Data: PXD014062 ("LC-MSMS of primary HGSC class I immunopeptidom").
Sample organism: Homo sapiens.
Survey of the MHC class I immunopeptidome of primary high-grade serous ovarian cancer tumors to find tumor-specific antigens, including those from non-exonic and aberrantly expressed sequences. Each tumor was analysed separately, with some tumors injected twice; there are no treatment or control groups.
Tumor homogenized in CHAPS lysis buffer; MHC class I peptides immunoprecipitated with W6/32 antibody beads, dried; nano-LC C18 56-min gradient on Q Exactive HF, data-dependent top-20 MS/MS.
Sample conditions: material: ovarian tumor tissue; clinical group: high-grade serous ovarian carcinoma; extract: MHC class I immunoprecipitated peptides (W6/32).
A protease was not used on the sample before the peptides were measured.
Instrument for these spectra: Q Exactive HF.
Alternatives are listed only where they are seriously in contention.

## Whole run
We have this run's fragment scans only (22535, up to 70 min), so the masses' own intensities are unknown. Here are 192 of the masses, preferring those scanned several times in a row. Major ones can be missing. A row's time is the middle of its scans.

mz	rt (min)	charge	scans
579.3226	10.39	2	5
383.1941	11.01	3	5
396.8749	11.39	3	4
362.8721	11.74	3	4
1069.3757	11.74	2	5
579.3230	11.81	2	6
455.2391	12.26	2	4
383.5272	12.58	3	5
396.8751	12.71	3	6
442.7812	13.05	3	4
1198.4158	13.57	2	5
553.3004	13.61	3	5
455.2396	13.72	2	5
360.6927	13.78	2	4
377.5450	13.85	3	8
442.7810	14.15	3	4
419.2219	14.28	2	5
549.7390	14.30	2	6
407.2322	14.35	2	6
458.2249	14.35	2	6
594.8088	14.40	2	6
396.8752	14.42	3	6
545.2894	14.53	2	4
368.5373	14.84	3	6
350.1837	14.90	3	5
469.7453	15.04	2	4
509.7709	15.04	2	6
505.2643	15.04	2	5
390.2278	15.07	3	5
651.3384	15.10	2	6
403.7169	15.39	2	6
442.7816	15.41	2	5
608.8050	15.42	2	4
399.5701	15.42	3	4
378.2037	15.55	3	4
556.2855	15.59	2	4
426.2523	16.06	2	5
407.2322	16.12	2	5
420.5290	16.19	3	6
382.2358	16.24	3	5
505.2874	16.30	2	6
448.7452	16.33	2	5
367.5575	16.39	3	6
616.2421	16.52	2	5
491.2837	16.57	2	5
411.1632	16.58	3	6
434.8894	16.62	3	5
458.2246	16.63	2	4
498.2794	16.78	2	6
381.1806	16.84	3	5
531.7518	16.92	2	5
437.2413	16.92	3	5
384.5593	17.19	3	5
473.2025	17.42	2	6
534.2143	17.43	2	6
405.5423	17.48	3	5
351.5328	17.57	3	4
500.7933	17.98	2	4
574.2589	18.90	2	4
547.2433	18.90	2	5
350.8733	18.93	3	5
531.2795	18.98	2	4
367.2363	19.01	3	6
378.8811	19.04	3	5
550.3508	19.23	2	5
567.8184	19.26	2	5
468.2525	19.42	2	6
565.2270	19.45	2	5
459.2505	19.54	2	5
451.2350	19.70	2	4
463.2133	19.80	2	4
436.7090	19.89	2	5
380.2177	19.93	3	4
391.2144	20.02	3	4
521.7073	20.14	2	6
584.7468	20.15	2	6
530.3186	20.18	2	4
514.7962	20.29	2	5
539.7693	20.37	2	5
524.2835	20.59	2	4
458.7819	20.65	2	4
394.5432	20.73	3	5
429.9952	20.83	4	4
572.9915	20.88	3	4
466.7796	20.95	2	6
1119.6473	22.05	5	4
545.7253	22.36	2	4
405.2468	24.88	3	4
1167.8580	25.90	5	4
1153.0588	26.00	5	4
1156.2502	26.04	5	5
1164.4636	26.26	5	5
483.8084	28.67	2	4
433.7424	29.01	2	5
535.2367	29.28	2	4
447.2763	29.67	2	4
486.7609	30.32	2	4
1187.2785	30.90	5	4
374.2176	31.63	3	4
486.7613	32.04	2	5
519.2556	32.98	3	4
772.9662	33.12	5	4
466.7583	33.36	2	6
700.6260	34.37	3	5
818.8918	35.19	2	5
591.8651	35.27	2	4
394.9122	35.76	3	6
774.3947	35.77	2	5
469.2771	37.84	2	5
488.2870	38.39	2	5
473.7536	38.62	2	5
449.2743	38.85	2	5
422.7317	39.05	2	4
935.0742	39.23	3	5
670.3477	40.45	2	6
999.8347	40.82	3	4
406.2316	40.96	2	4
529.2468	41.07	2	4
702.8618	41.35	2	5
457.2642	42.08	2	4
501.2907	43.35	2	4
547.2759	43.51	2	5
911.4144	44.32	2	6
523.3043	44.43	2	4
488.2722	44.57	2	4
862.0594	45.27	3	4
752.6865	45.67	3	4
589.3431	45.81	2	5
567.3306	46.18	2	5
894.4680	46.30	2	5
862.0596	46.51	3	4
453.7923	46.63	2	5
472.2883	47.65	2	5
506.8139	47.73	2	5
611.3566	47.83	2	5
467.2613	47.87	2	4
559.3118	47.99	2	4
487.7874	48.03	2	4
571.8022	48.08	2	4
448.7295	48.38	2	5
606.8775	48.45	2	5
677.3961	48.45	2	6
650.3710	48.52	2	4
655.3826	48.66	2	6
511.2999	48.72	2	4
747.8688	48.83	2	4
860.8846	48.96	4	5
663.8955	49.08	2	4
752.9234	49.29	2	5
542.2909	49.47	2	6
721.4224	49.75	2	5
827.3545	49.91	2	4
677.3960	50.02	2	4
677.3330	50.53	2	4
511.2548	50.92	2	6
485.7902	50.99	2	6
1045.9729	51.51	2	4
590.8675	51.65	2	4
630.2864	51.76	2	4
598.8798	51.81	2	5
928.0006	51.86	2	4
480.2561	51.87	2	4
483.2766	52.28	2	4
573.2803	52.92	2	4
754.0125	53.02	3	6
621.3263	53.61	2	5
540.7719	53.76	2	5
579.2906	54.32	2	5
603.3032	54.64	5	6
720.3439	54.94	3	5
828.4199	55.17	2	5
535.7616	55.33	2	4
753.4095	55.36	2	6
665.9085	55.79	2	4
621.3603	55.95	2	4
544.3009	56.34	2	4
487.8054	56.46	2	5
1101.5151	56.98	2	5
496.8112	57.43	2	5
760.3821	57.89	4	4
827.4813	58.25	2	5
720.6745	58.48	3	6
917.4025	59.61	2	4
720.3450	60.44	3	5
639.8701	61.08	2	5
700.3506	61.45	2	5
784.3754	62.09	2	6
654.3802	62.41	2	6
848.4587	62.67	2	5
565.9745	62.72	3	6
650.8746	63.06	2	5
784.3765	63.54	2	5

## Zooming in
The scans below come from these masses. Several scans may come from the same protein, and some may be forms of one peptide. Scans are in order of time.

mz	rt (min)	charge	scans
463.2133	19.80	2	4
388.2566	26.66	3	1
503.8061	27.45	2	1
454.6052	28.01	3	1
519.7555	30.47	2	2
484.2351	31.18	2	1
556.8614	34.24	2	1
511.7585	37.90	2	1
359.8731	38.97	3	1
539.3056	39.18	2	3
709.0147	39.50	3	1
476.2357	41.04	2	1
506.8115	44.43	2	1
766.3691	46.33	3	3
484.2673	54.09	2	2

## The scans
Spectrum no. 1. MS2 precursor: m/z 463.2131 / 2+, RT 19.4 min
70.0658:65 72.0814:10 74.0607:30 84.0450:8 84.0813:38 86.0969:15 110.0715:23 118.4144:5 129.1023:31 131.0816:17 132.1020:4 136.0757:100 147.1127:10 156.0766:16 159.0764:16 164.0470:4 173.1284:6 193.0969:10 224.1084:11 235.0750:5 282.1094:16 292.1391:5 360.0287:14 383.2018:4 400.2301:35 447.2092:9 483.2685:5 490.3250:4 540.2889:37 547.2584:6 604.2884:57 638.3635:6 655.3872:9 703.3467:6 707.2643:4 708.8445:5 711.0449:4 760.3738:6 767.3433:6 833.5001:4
Proposed peptide: TGYGM(+15.99)PRQ
Confidence: very strong
From: Transgelin-2 (TAGLN2, P37802) (or a close relative)
Fragment assignments:
70.0658 65 immonium P
72.0814 10 none
74.0607 30 a1
84.0450 8 immonium Q-17
84.0813 38 none
86.0969 15 none
110.0715 23 none
118.4144 5 none
129.1023 31 none
131.0816 17 a2
132.1020 4 none
136.0757 100 immonium Y
147.1127 10 none
156.0766 16 none
159.0764 16 b2
164.0470 4 none
173.1284 6 none
193.0969 10 none
224.1084 11 none
235.0750 5 none
282.1094 16 none
292.1391 5 none
360.0287 14 none
383.2018 4 y3-17
400.2301 35 y3
447.2092 9 none
483.2685 5 y4-64
490.3250 4 none
540.2889 37 y5-64
547.2584 6 y4
604.2884 57 y5
638.3635 6 none
655.3872 9 none
703.3467 6 y6-64
707.2643 4 none
708.8445 5 none
711.0449 4 none
760.3738 6 y7-64
767.3433 6 y6
833.5001 4 none

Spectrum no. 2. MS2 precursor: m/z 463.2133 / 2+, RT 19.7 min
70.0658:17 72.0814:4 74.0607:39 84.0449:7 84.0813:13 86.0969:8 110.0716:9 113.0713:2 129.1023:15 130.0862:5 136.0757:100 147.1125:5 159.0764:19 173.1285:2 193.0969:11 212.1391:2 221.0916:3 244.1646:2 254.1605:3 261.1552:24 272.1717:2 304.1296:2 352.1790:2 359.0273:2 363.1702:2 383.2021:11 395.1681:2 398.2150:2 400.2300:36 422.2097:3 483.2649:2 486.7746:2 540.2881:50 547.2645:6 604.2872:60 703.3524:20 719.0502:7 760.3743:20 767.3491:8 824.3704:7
Same precursor as scan 1 and at about the same time. Recurring here: that scan's b2, y3, y4, y5 and y6.
Proposed peptide: TGYGM(+15.99)PRQ
Confidence: very strong
From: Transgelin-2 (TAGLN2, P37802) (or a close relative)
Fragment assignments:
70.0658 17 immonium P
72.0814 4 none
74.0607 39 a1
84.0449 7 immonium Q-17
84.0813 13 none
86.0969 8 none
110.0716 9 none
113.0713 2 none
129.1023 15 none
130.0862 5 none
136.0757 100 immonium Y
147.1125 5 none
159.0764 19 b2
173.1285 2 none
193.0969 11 int. GY-28
212.1391 2 none
221.0916 3 int. GY
244.1646 2 none
254.1605 3 int. PR
261.1552 24 none
272.1717 2 none
304.1296 2 b3-18
352.1790 2 none
359.0273 2 none
363.1702 2 none
383.2021 11 y3-17
395.1681 2 none
398.2150 2 none
400.2300 36 y3
422.2097 3 none
483.2649 2 y4-64
486.7746 2 none
540.2881 50 y5-64
547.2645 6 y4
604.2872 60 y5
703.3524 20 y6-64
719.0502 7 none
760.3743 20 y7-64
767.3491 8 y6
824.3704 7 y7

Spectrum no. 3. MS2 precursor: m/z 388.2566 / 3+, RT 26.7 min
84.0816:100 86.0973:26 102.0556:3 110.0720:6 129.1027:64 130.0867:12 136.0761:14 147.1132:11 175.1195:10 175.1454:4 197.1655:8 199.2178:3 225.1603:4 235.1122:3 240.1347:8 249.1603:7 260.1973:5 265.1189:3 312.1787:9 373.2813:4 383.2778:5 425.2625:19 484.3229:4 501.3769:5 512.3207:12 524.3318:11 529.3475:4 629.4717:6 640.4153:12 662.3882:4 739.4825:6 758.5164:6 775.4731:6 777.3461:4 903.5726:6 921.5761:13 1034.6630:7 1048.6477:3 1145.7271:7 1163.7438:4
Proposed peptide: KLYEKKLLK
Confidence: very strong
From: Lamina-associated polypeptide 2, isoform alpha (TMPO, P42166) (or a close relative)
Fragment assignments:
84.0816 100 immonium K-17
86.0973 26 immonium L/I
102.0556 3 immonium E
110.0720 6 none
129.1027 64 y1-18
130.0867 12 y1-17
136.0761 14 immonium Y
147.1132 11 y1
175.1195 10 none
175.1454 4 none
197.1655 8 none
199.2178 3 none
225.1603 4 b2-17
235.1122 3 none
240.1347 8 none
249.1603 7 none
260.1973 5 y2
265.1189 3 none
312.1787 9 none
373.2813 4 y3
383.2778 5 none
425.2625 19 none
484.3229 4 none
501.3769 5 y4
512.3207 12 none
524.3318 11 none
529.3475 4 none
629.4717 6 y5
640.4153 12 none
662.3882 4 b5
739.4825 6 none
758.5164 6 y6
775.4731 6 none
777.3461 4 none
903.5726 6 b7
921.5761 13 y7
1034.6630 7 y8
1048.6477 3 none
1145.7271 7 none
1163.7438 4 none

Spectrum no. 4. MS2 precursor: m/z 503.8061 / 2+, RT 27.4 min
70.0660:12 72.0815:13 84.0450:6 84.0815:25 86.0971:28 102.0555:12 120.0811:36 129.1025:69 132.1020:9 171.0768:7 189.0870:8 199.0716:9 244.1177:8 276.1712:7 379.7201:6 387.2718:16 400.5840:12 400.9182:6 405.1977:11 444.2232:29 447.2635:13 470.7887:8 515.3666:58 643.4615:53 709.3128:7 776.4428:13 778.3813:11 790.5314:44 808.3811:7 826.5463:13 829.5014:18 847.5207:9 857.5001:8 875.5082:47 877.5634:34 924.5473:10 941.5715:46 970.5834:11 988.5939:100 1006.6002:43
Proposed peptide: ESFKKRVI
Confidence: very strong
From: Nuclear autoantigen Sp-100 (SP100, P23497)
Fragment assignments:
70.0660 12 none
72.0815 13 immonium V
84.0450 6 immonium E-18
84.0815 25 immonium K-17
86.0971 28 immonium L/I
102.0555 12 a1
120.0811 36 immonium F
129.1025 69 none
132.1020 9 y1
171.0768 7 none
189.0870 8 a2
199.0716 9 b2-18
244.1177 8 none
276.1712 7 int. FK
379.7201 6 b6-18(2+)
387.2718 16 y3
400.5840 12 none
400.9182 6 none
405.1977 11 none
444.2232 29 none
447.2635 13 none
470.7887 8 none
515.3666 58 y4
643.4615 53 y5
709.3128 7 none
776.4428 13 b6
778.3813 11 none
790.5314 44 y6
808.3811 7 none
826.5463 13 none
829.5014 18 none
847.5207 9 a7
857.5001 8 b7-18
875.5082 47 b7
877.5634 34 y7
924.5473 10 none
941.5715 46 none
970.5834 11 none
988.5939 100 none
1006.6002 43 parent

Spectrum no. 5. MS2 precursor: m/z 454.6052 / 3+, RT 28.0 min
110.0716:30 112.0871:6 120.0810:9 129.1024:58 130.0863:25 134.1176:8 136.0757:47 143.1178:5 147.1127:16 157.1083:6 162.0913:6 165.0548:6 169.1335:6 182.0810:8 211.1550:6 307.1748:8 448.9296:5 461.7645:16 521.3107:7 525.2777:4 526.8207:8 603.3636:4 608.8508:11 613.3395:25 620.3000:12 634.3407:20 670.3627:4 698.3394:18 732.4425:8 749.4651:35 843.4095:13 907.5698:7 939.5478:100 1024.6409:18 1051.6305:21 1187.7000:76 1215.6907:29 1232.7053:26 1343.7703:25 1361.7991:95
Proposed peptide: RVKGGDGIRIYK
Confidence: very strong
From: LIM and cysteine-rich domains protein 1 (LMCD1, Q9NZU5)
Fragment assignments:
110.0716 30 none
112.0871 6 immonium R-17
120.0810 9 b2-17(2+)
129.1024 58 y1-18
130.0863 25 y1-17
134.1176 8 none
136.0757 47 immonium Y
143.1178 5 none
147.1127 16 y1
157.1083 6 none
162.0913 6 none
165.0548 6 none
169.1335 6 none
182.0810 8 none
211.1550 6 none
307.1748 8 b6(2+)
448.9296 5 parent-17(3+)
461.7645 16 b9-17(2+)
521.3107 7 none
525.2777 4 none
526.8207 8 b10(2+)
603.3636 4 none
608.8508 11 none
613.3395 25 b6
620.3000 12 none
634.3407 20 none
670.3627 4 b7
698.3394 18 none
732.4425 8 y6-17
749.4651 35 y6
843.4095 13 none
907.5698 7 none
939.5478 100 b9
1024.6409 18 none
1051.6305 21 none
1187.7000 76 y11-18
1215.6907 29 b11
1232.7053 26 none
1343.7703 25 none
1361.7991 95 parent

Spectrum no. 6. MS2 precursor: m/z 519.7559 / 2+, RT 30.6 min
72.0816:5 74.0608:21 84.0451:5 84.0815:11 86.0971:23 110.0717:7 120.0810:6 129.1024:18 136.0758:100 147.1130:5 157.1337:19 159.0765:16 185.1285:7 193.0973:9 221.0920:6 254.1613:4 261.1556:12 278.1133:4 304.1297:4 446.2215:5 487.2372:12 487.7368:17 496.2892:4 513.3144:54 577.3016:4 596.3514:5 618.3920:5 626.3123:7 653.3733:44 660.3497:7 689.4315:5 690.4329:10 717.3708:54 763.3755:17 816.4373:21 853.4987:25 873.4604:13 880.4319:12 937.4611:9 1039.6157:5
Against scan 2, the neutral mass is about 113.09 Da heavier. Recurring here: that scan's b2. Moved by the same mass: scan 2's y3 to 513.3144 (y4 here), y4 to 660.3497 (y5 here), y5 to 717.3708 (y6 here), y6 to 880.4319 (y7 here), y7 to 937.4611 (y8 here).
Proposed peptide: TGYGM(+15.99)PRQI
Confidence: very strong
From: Transgelin-2 (TAGLN2, P37802) (or a close relative)
Fragment assignments:
72.0816 5 none
74.0608 21 a1
84.0451 5 immonium Q-17
84.0815 11 none
86.0971 23 immonium L/I
110.0717 7 none
120.0810 6 none
129.1024 18 none
136.0758 100 immonium Y
147.1130 5 none
157.1337 19 none
159.0765 16 b2
185.1285 7 none
193.0973 9 int. GY-28
221.0920 6 int. GY
254.1613 4 int. PR
261.1556 12 none
278.1133 4 int. GYG
304.1297 4 b3-18
446.2215 5 none
487.2372 12 none
487.7368 17 none
496.2892 4 y4-17
513.3144 54 y4
577.3016 4 none
596.3514 5 y5-64
618.3920 5 none
626.3123 7 none
653.3733 44 y6-64
660.3497 7 y5
689.4315 5 none
690.4329 10 none
717.3708 54 y6
763.3755 17 none
816.4373 21 y7-64
853.4987 25 none
873.4604 13 y8-64
880.4319 12 y7
937.4611 9 y8
1039.6157 5 none

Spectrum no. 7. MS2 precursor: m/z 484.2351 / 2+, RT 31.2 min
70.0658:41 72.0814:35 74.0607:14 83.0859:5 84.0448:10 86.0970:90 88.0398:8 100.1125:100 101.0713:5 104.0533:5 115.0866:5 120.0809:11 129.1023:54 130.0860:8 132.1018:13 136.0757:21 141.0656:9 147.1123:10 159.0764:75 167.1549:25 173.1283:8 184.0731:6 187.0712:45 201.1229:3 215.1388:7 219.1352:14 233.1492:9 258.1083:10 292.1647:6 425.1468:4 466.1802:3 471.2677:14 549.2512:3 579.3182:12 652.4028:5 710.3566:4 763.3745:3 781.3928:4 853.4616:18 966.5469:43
Proposed peptide: DAAMKAM(+15.99)TI
Confidence: strong
From: Double-stranded RNA-specific adenosine deaminase (ADAR, P55265)
Fragment assignments:
70.0658 41 none
72.0814 35 none
74.0607 14 immonium T
83.0859 5 none
84.0448 10 none
86.0970 90 immonium L/I
88.0398 8 a1
100.1125 100 none
101.0713 5 none
104.0533 5 immonium M
115.0866 5 none
120.0809 11 none
129.1023 54 none
130.0860 8 none
132.1018 13 y1
136.0757 21 none
141.0656 9 none
147.1123 10 none
159.0764 75 a2
167.1549 25 none
173.1283 8 none
184.0731 6 none
187.0712 45 b2
201.1229 3 none
215.1388 7 y2-18
219.1352 14 none
233.1492 9 y2
258.1083 10 b3
292.1647 6 none
425.1468 4 none
466.1802 3 none
471.2677 14 none
549.2512 3 none
579.3182 12 y5
652.4028 5 none
710.3566 4 y6
763.3745 3 none
781.3928 4 y7
853.4616 18 none
966.5469 43 none

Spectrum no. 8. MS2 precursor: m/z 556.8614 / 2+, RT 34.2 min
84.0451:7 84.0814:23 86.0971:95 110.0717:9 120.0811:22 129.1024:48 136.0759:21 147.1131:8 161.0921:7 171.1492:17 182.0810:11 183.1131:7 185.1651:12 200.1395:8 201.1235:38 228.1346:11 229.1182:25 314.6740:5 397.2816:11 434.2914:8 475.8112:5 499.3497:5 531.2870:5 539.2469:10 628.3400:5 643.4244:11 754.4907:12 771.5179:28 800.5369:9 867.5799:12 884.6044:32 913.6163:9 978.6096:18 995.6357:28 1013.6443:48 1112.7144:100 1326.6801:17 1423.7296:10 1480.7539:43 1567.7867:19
Proposed peptide: DLIKRKIQV
Confidence: very strong
From: Nesprin-1 (SYNE1, Q8NF91)
Fragment assignments:
84.0451 7 immonium Q-17
84.0814 23 immonium K-17
86.0971 95 immonium L/I
110.0717 9 none
120.0811 22 none
129.1024 48 none
136.0759 21 none
147.1131 8 none
161.0921 7 none
171.1492 17 none
182.0810 11 none
183.1131 7 none
185.1651 12 none
200.1395 8 none
201.1235 38 a2
228.1346 11 y2-18
229.1182 25 b2
314.6740 5 none
397.2816 11 none
434.2914 8 b7(2+)
475.8112 5 none
499.3497 5 y8(2+)
531.2870 5 none
539.2469 10 none
628.3400 5 none
643.4244 11 y5
754.4907 12 b6
771.5179 28 y6
800.5369 9 none
867.5799 12 b7
884.6044 32 y7
913.6163 9 none
978.6096 18 b8-17
995.6357 28 b8
1013.6443 48 none
1112.7144 100 parent
1326.6801 17 none
1423.7296 10 none
1480.7539 43 none
1567.7867 19 none

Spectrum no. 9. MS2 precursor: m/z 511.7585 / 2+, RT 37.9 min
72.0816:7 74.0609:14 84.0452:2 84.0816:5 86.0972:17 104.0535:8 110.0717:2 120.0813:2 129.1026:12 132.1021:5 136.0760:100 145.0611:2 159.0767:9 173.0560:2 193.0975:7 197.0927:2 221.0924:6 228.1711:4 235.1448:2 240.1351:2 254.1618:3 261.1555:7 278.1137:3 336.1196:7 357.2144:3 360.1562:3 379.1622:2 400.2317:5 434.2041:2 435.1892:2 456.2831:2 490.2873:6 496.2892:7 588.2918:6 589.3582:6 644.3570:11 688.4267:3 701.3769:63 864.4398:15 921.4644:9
Compared with scan 6, this peptide measures about 15.99 Da lighter. Recurring here: that scan's b2. Shifted by that mass: that scan's y5 to 644.3570, y6 to 701.3769, y7 to 864.4398, y8 to 921.4644.
Proposed peptide: TGYGMPRQI
Confidence: very strong
From: Transgelin-2 (TAGLN2, P37802) (or a close relative)
Fragment assignments:
72.0816 7 none
74.0609 14 a1
84.0452 2 immonium Q-17
84.0816 5 none
86.0972 17 immonium L/I
104.0535 8 immonium M
110.0717 2 none
120.0813 2 none
129.1026 12 none
132.1021 5 y1
136.0760 100 immonium Y
145.0611 2 none
159.0767 9 b2
173.0560 2 none
193.0975 7 int. GY-28
197.0927 2 none
221.0924 6 int. GY
228.1711 4 none
235.1448 2 none
240.1351 2 none
254.1618 3 int. PR
261.1555 7 none
278.1137 3 int. GYG
336.1196 7 none
357.2144 3 none
360.1562 3 none
379.1622 2 b4
400.2317 5 none
434.2041 2 none
435.1892 2 none
456.2831 2 none
490.2873 6 none
496.2892 7 y4-17
588.2918 6 none
589.3582 6 none
644.3570 11 y5
688.4267 3 none
701.3769 63 y6
864.4398 15 y7
921.4644 9 y8
Likely co-fragmented peptide: DGYVVKETI [z=2] - b2 173.0560, b3 336.1196, b4 435.1892, y4 490.2873, y5 589.3582, y6 688.4267

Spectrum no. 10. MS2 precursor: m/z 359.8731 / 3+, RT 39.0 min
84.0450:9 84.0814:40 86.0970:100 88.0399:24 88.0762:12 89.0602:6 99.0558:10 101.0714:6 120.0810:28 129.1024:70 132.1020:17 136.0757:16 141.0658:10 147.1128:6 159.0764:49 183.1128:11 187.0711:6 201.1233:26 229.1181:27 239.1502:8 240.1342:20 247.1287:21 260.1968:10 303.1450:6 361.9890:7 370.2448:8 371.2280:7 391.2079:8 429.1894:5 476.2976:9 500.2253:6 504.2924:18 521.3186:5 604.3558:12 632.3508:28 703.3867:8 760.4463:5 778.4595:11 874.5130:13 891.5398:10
Proposed peptide: DAYRALQKL
Confidence: strong
From: SR-related and CTD-associated factor 4 (SCAF4, O95104)
Fragment assignments:
84.0450 9 immonium Q-17
84.0814 40 immonium K-17
86.0970 100 immonium L/I
88.0399 24 a1
88.0762 12 none
89.0602 6 none
99.0558 10 none
101.0714 6 immonium Q
120.0810 28 none
129.1024 70 none
132.1020 17 y1
136.0757 16 immonium Y
141.0658 10 none
147.1128 6 none
159.0764 49 a2
183.1128 11 none
187.0711 6 b2
201.1233 26 none
229.1181 27 none
239.1502 8 none
240.1342 20 none
247.1287 21 none
260.1968 10 y2
303.1450 6 none
361.9890 7 none
370.2448 8 y3-18
371.2280 7 y3-17
391.2079 8 int. AYR
429.1894 5 none
476.2976 9 none
500.2253 6 none
504.2924 18 int. YRAL
521.3186 5 none
604.3558 12 none
632.3508 28 none
703.3867 8 none
760.4463 5 none
778.4595 11 none
874.5130 13 y7-17
891.5398 10 y7

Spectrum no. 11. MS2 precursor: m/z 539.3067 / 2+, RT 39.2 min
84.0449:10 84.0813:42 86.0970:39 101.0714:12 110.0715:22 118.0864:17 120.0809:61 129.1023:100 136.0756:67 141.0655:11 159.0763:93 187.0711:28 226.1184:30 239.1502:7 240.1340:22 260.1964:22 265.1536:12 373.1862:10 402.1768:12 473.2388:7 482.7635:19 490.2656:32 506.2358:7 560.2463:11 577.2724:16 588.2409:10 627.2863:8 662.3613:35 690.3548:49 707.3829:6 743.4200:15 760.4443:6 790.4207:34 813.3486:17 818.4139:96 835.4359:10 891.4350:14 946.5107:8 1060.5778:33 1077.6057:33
Proposed peptide: DAYRALQKL
Confidence: very strong
From: SR-related and CTD-associated factor 4 (SCAF4, O95104)
Fragment assignments:
84.0449 10 immonium Q-17
84.0813 42 immonium K-17
86.0970 39 immonium L/I
101.0714 12 immonium Q
110.0715 22 none
118.0864 17 none
120.0809 61 none
129.1023 100 none
136.0756 67 immonium Y
141.0655 11 none
159.0763 93 a2
187.0711 28 b2
226.1184 30 none
239.1502 7 none
240.1340 22 none
260.1964 22 y2
265.1536 12 none
373.1862 10 none
402.1768 12 none
473.2388 7 none
482.7635 19 none
490.2656 32 none
506.2358 7 b4
560.2463 11 b5-17
577.2724 16 b5
588.2409 10 none
627.2863 8 none
662.3613 35 a6
690.3548 49 b6
707.3829 6 none
743.4200 15 none
760.4443 6 none
790.4207 34 a7
813.3486 17 none
818.4139 96 b7
835.4359 10 none
891.4350 14 none
946.5107 8 b8
1060.5778 33 none
1077.6057 33 parent

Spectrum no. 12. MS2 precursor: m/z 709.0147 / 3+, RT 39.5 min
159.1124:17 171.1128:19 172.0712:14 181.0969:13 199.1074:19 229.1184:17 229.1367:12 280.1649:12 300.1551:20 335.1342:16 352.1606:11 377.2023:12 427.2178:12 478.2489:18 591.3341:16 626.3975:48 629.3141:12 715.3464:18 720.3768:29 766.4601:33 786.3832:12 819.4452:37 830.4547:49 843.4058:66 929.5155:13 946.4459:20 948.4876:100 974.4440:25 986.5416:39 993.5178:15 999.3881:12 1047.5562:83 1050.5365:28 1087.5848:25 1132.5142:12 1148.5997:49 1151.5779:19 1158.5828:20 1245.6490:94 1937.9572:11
Proposed peptide: TNRGASQAGMTGYGM(+15.99)PRQIL
Confidence: strong
From: Transgelin-2 (TAGLN2, P37802)
Fragment assignments:
159.1124 17 none
171.1128 19 none
172.0712 14 none
181.0969 13 none
199.1074 19 none
229.1184 17 none
229.1367 12 none
280.1649 12 none
300.1551 20 none
335.1342 16 none
352.1606 11 none
377.2023 12 none
427.2178 12 none
478.2489 18 none
591.3341 16 none
626.3975 48 y5
629.3141 12 none
715.3464 18 b7
720.3768 29 none
766.4601 33 y7-64
786.3832 12 b8
819.4452 37 none
830.4547 49 y7
843.4058 66 b9
929.5155 13 y8-64
946.4459 20 a10
948.4876 100 none
974.4440 25 b10
986.5416 39 y9-64
993.5178 15 y8
999.3881 12 none
1047.5562 83 none
1050.5365 28 y9
1087.5848 25 y10-64
1132.5142 12 b12
1148.5997 49 none
1151.5779 19 y10
1158.5828 20 none
1245.6490 94 none
1937.9572 11 none

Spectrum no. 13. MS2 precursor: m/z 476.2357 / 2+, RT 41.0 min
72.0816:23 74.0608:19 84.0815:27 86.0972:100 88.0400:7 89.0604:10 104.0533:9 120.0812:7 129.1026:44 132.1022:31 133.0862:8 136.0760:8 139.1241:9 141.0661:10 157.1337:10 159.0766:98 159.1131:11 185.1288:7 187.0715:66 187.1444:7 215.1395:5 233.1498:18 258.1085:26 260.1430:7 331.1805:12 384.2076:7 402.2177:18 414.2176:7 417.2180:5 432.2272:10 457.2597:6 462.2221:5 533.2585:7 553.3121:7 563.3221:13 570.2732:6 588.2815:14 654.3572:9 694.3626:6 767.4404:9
Relative to scan 7, the neutral mass is about 16.00 Da lighter. The peaks in common include that scan's b2, b3, y1 and y2. Shifted by that mass: scan 7's y5 to 563.3221, y6 to 694.3626.
Proposed peptide: DAAMKAMTI
Confidence: very strong
From: Double-stranded RNA-specific adenosine deaminase (ADAR, P55265)
Fragment assignments:
72.0816 23 none
74.0608 19 immonium T
84.0815 27 immonium K-17
86.0972 100 immonium L/I
88.0400 7 a1
89.0604 10 none
104.0533 9 immonium M
120.0812 7 none
129.1026 44 none
132.1022 31 y1
133.0862 8 none
136.0760 8 none
139.1241 9 none
141.0661 10 none
157.1337 10 none
159.0766 98 a2
159.1131 11 none
185.1288 7 none
187.0715 66 b2
187.1444 7 none
215.1395 5 y2-18
233.1498 18 y2
258.1085 26 b3
260.1430 7 int. MK
331.1805 12 int. AMK
384.2076 7 none
402.2177 18 int. AAMK
414.2176 7 none
417.2180 5 y4-18
432.2272 10 int. KAMT
457.2597 6 none
462.2221 5 int. MKAM
533.2585 7 none
553.3121 7 none
563.3221 13 y5
570.2732 6 b6-18
588.2815 14 b6
654.3572 9 none
694.3626 6 y6
767.4404 9 none

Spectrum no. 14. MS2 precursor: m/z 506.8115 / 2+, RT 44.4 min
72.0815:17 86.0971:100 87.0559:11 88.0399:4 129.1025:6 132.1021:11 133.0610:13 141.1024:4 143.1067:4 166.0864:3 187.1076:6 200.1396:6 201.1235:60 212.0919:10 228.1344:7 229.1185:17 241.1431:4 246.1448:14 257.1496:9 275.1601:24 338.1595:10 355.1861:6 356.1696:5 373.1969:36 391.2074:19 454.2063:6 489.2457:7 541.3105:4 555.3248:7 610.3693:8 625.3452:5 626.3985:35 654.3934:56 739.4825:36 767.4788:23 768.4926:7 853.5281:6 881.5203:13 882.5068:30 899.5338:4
Proposed peptide: LPRSTVINI
Confidence: strong
From: Interferon-induced transmembrane protein 1 (IFITM1, P13164)
Fragment assignments:
72.0815 17 immonium V
86.0971 100 immonium L/I
87.0559 11 immonium N
88.0399 4 none
129.1025 6 none
132.1021 11 y1
133.0610 13 none
141.1024 4 none
143.1067 4 none
166.0864 3 none
187.1076 6 none
200.1396 6 none
201.1235 60 int. TV
212.0919 10 none
228.1344 7 y2-18
229.1185 17 y2-17
241.1431 4 none
246.1448 14 y2
257.1496 9 none
275.1601 24 none
338.1595 10 none
355.1861 6 none
356.1696 5 none
373.1969 36 none
391.2074 19 none
454.2063 6 none
489.2457 7 none
541.3105 4 int. PRSTV
555.3248 7 b5
610.3693 8 none
625.3452 5 none
626.3985 35 a6
654.3934 56 b6
739.4825 36 a7
767.4788 23 b7
768.4926 7 none
853.5281 6 a8
881.5203 13 b8
882.5068 30 y8-17
899.5338 4 y8

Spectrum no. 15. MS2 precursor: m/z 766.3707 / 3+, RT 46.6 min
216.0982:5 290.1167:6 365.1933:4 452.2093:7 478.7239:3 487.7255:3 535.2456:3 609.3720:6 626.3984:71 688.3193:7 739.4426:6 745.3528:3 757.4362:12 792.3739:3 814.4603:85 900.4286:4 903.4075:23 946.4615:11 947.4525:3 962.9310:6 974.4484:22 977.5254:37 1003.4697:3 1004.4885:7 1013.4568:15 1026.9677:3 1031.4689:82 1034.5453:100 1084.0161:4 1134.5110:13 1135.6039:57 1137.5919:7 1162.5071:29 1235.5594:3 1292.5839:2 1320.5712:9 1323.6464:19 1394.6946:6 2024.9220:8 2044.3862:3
Proposed peptide: MGTNRGASQAGMTGYGMPRQIL
Confidence: very strong
From: Transgelin-2 (TAGLN2, P37802)
Fragment assignments:
216.0982 5 int. TN
290.1167 6 b3
365.1933 4 none
452.2093 7 b9(2+)
478.7239 3 b10-18(2+)
487.7255 3 b10(2+)
535.2456 3 none
609.3720 6 y5-17
626.3984 71 y5
688.3193 7 b7
739.4426 6 none
745.3528 3 none
757.4362 12 y6
792.3739 3 none
814.4603 85 y7
900.4286 4 none
903.4075 23 b9
946.4615 11 none
947.4525 3 none
962.9310 6 b19(2+)
974.4484 22 b10
977.5254 37 y8
1003.4697 3 a11
1004.4885 7 y19(2+)
1013.4568 15 b11-18
1026.9677 3 b20(2+)
1031.4689 82 b11
1034.5453 100 y9
1084.0161 4 none
1134.5110 13 a12
1135.6039 57 y10
1137.5919 7 none
1162.5071 29 b12
1235.5594 3 none
1292.5839 2 a14
1320.5712 9 b14
1323.6464 19 y12
1394.6946 6 y13
2024.9220 8 none
2044.3862 3 none

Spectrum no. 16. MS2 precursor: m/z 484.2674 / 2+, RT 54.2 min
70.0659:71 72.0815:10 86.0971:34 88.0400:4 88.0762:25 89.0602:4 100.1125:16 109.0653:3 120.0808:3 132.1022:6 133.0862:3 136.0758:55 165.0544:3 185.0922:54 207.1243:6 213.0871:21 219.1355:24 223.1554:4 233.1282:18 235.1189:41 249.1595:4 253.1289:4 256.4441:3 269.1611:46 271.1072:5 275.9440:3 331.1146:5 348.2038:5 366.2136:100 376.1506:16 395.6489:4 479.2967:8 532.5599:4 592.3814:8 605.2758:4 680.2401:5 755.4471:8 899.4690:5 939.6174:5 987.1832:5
Proposed peptide: DPYLLPHI
Confidence: very strong
From: Serine/threonine-protein kinase tousled-like 2 (TLK2, Q86UE8)
Fragment assignments:
70.0659 71 immonium P
72.0815 10 none
86.0971 34 immonium L/I
88.0400 4 a1
88.0762 25 none
89.0602 4 none
100.1125 16 none
109.0653 3 none
120.0808 3 none
132.1022 6 y1
133.0862 3 none
136.0758 55 immonium Y
165.0544 3 none
185.0922 54 a2
207.1243 6 int. PH-28
213.0871 21 b2
219.1355 24 none
223.1554 4 none
233.1282 18 none
235.1189 41 int. PH
249.1595 4 none
253.1289 4 none
256.4441 3 none
269.1611 46 y2
271.1072 5 none
275.9440 3 none
331.1146 5 none
348.2038 5 y3-18
366.2136 100 y3
376.1506 16 b3
395.6489 4 none
479.2967 8 y4
532.5599 4 none
592.3814 8 y5
605.2758 4 none
680.2401 5 none
755.4471 8 y6
899.4690 5 none
939.6174 5 none
987.1832 5 none

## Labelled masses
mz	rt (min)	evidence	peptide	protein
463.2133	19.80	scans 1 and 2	TGYGM(+15.99)PRQ	TAGLN2 (or a close relative)
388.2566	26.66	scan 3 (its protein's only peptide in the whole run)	KLYEKKLLK	TMPO (or a close relative) (rests on one peptide)
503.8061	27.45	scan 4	ESFKKRVI	SP100
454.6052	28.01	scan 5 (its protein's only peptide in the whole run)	RVKGGDGIRIYK	LMCD1 (rests on one peptide)
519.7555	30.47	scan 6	TGYGM(+15.99)PRQI	TAGLN2 (or a close relative)
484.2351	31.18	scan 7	DAAMKAM(+15.99)TI	ADAR
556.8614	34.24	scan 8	DLIKRKIQV	SYNE1
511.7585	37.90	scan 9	TGYGMPRQI	TAGLN2 (or a close relative)
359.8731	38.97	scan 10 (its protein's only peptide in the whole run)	DAYRALQKL	SCAF4 (rests on one peptide)
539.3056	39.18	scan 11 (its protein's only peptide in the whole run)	DAYRALQKL	SCAF4 (rests on one peptide)
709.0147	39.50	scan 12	TNRGASQAGMTGYGM(+15.99)PRQIL	TAGLN2
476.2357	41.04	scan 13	DAAMKAMTI	ADAR
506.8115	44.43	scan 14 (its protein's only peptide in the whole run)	LPRSTVINI	IFITM1 (rests on one peptide)
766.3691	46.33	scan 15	MGTNRGASQAGMTGYGMPRQIL	TAGLN2
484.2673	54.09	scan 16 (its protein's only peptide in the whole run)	DPYLLPHI	TLK2 (rests on one peptide)

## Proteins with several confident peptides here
- Scans 1, 2, 6, 9, 12 and 15: 4 peptides of Transgelin-2 (TAGLN2, P37802). These scans cover residues 178-199 of its 199 residues. 2 of the peptides could also come from a close relative.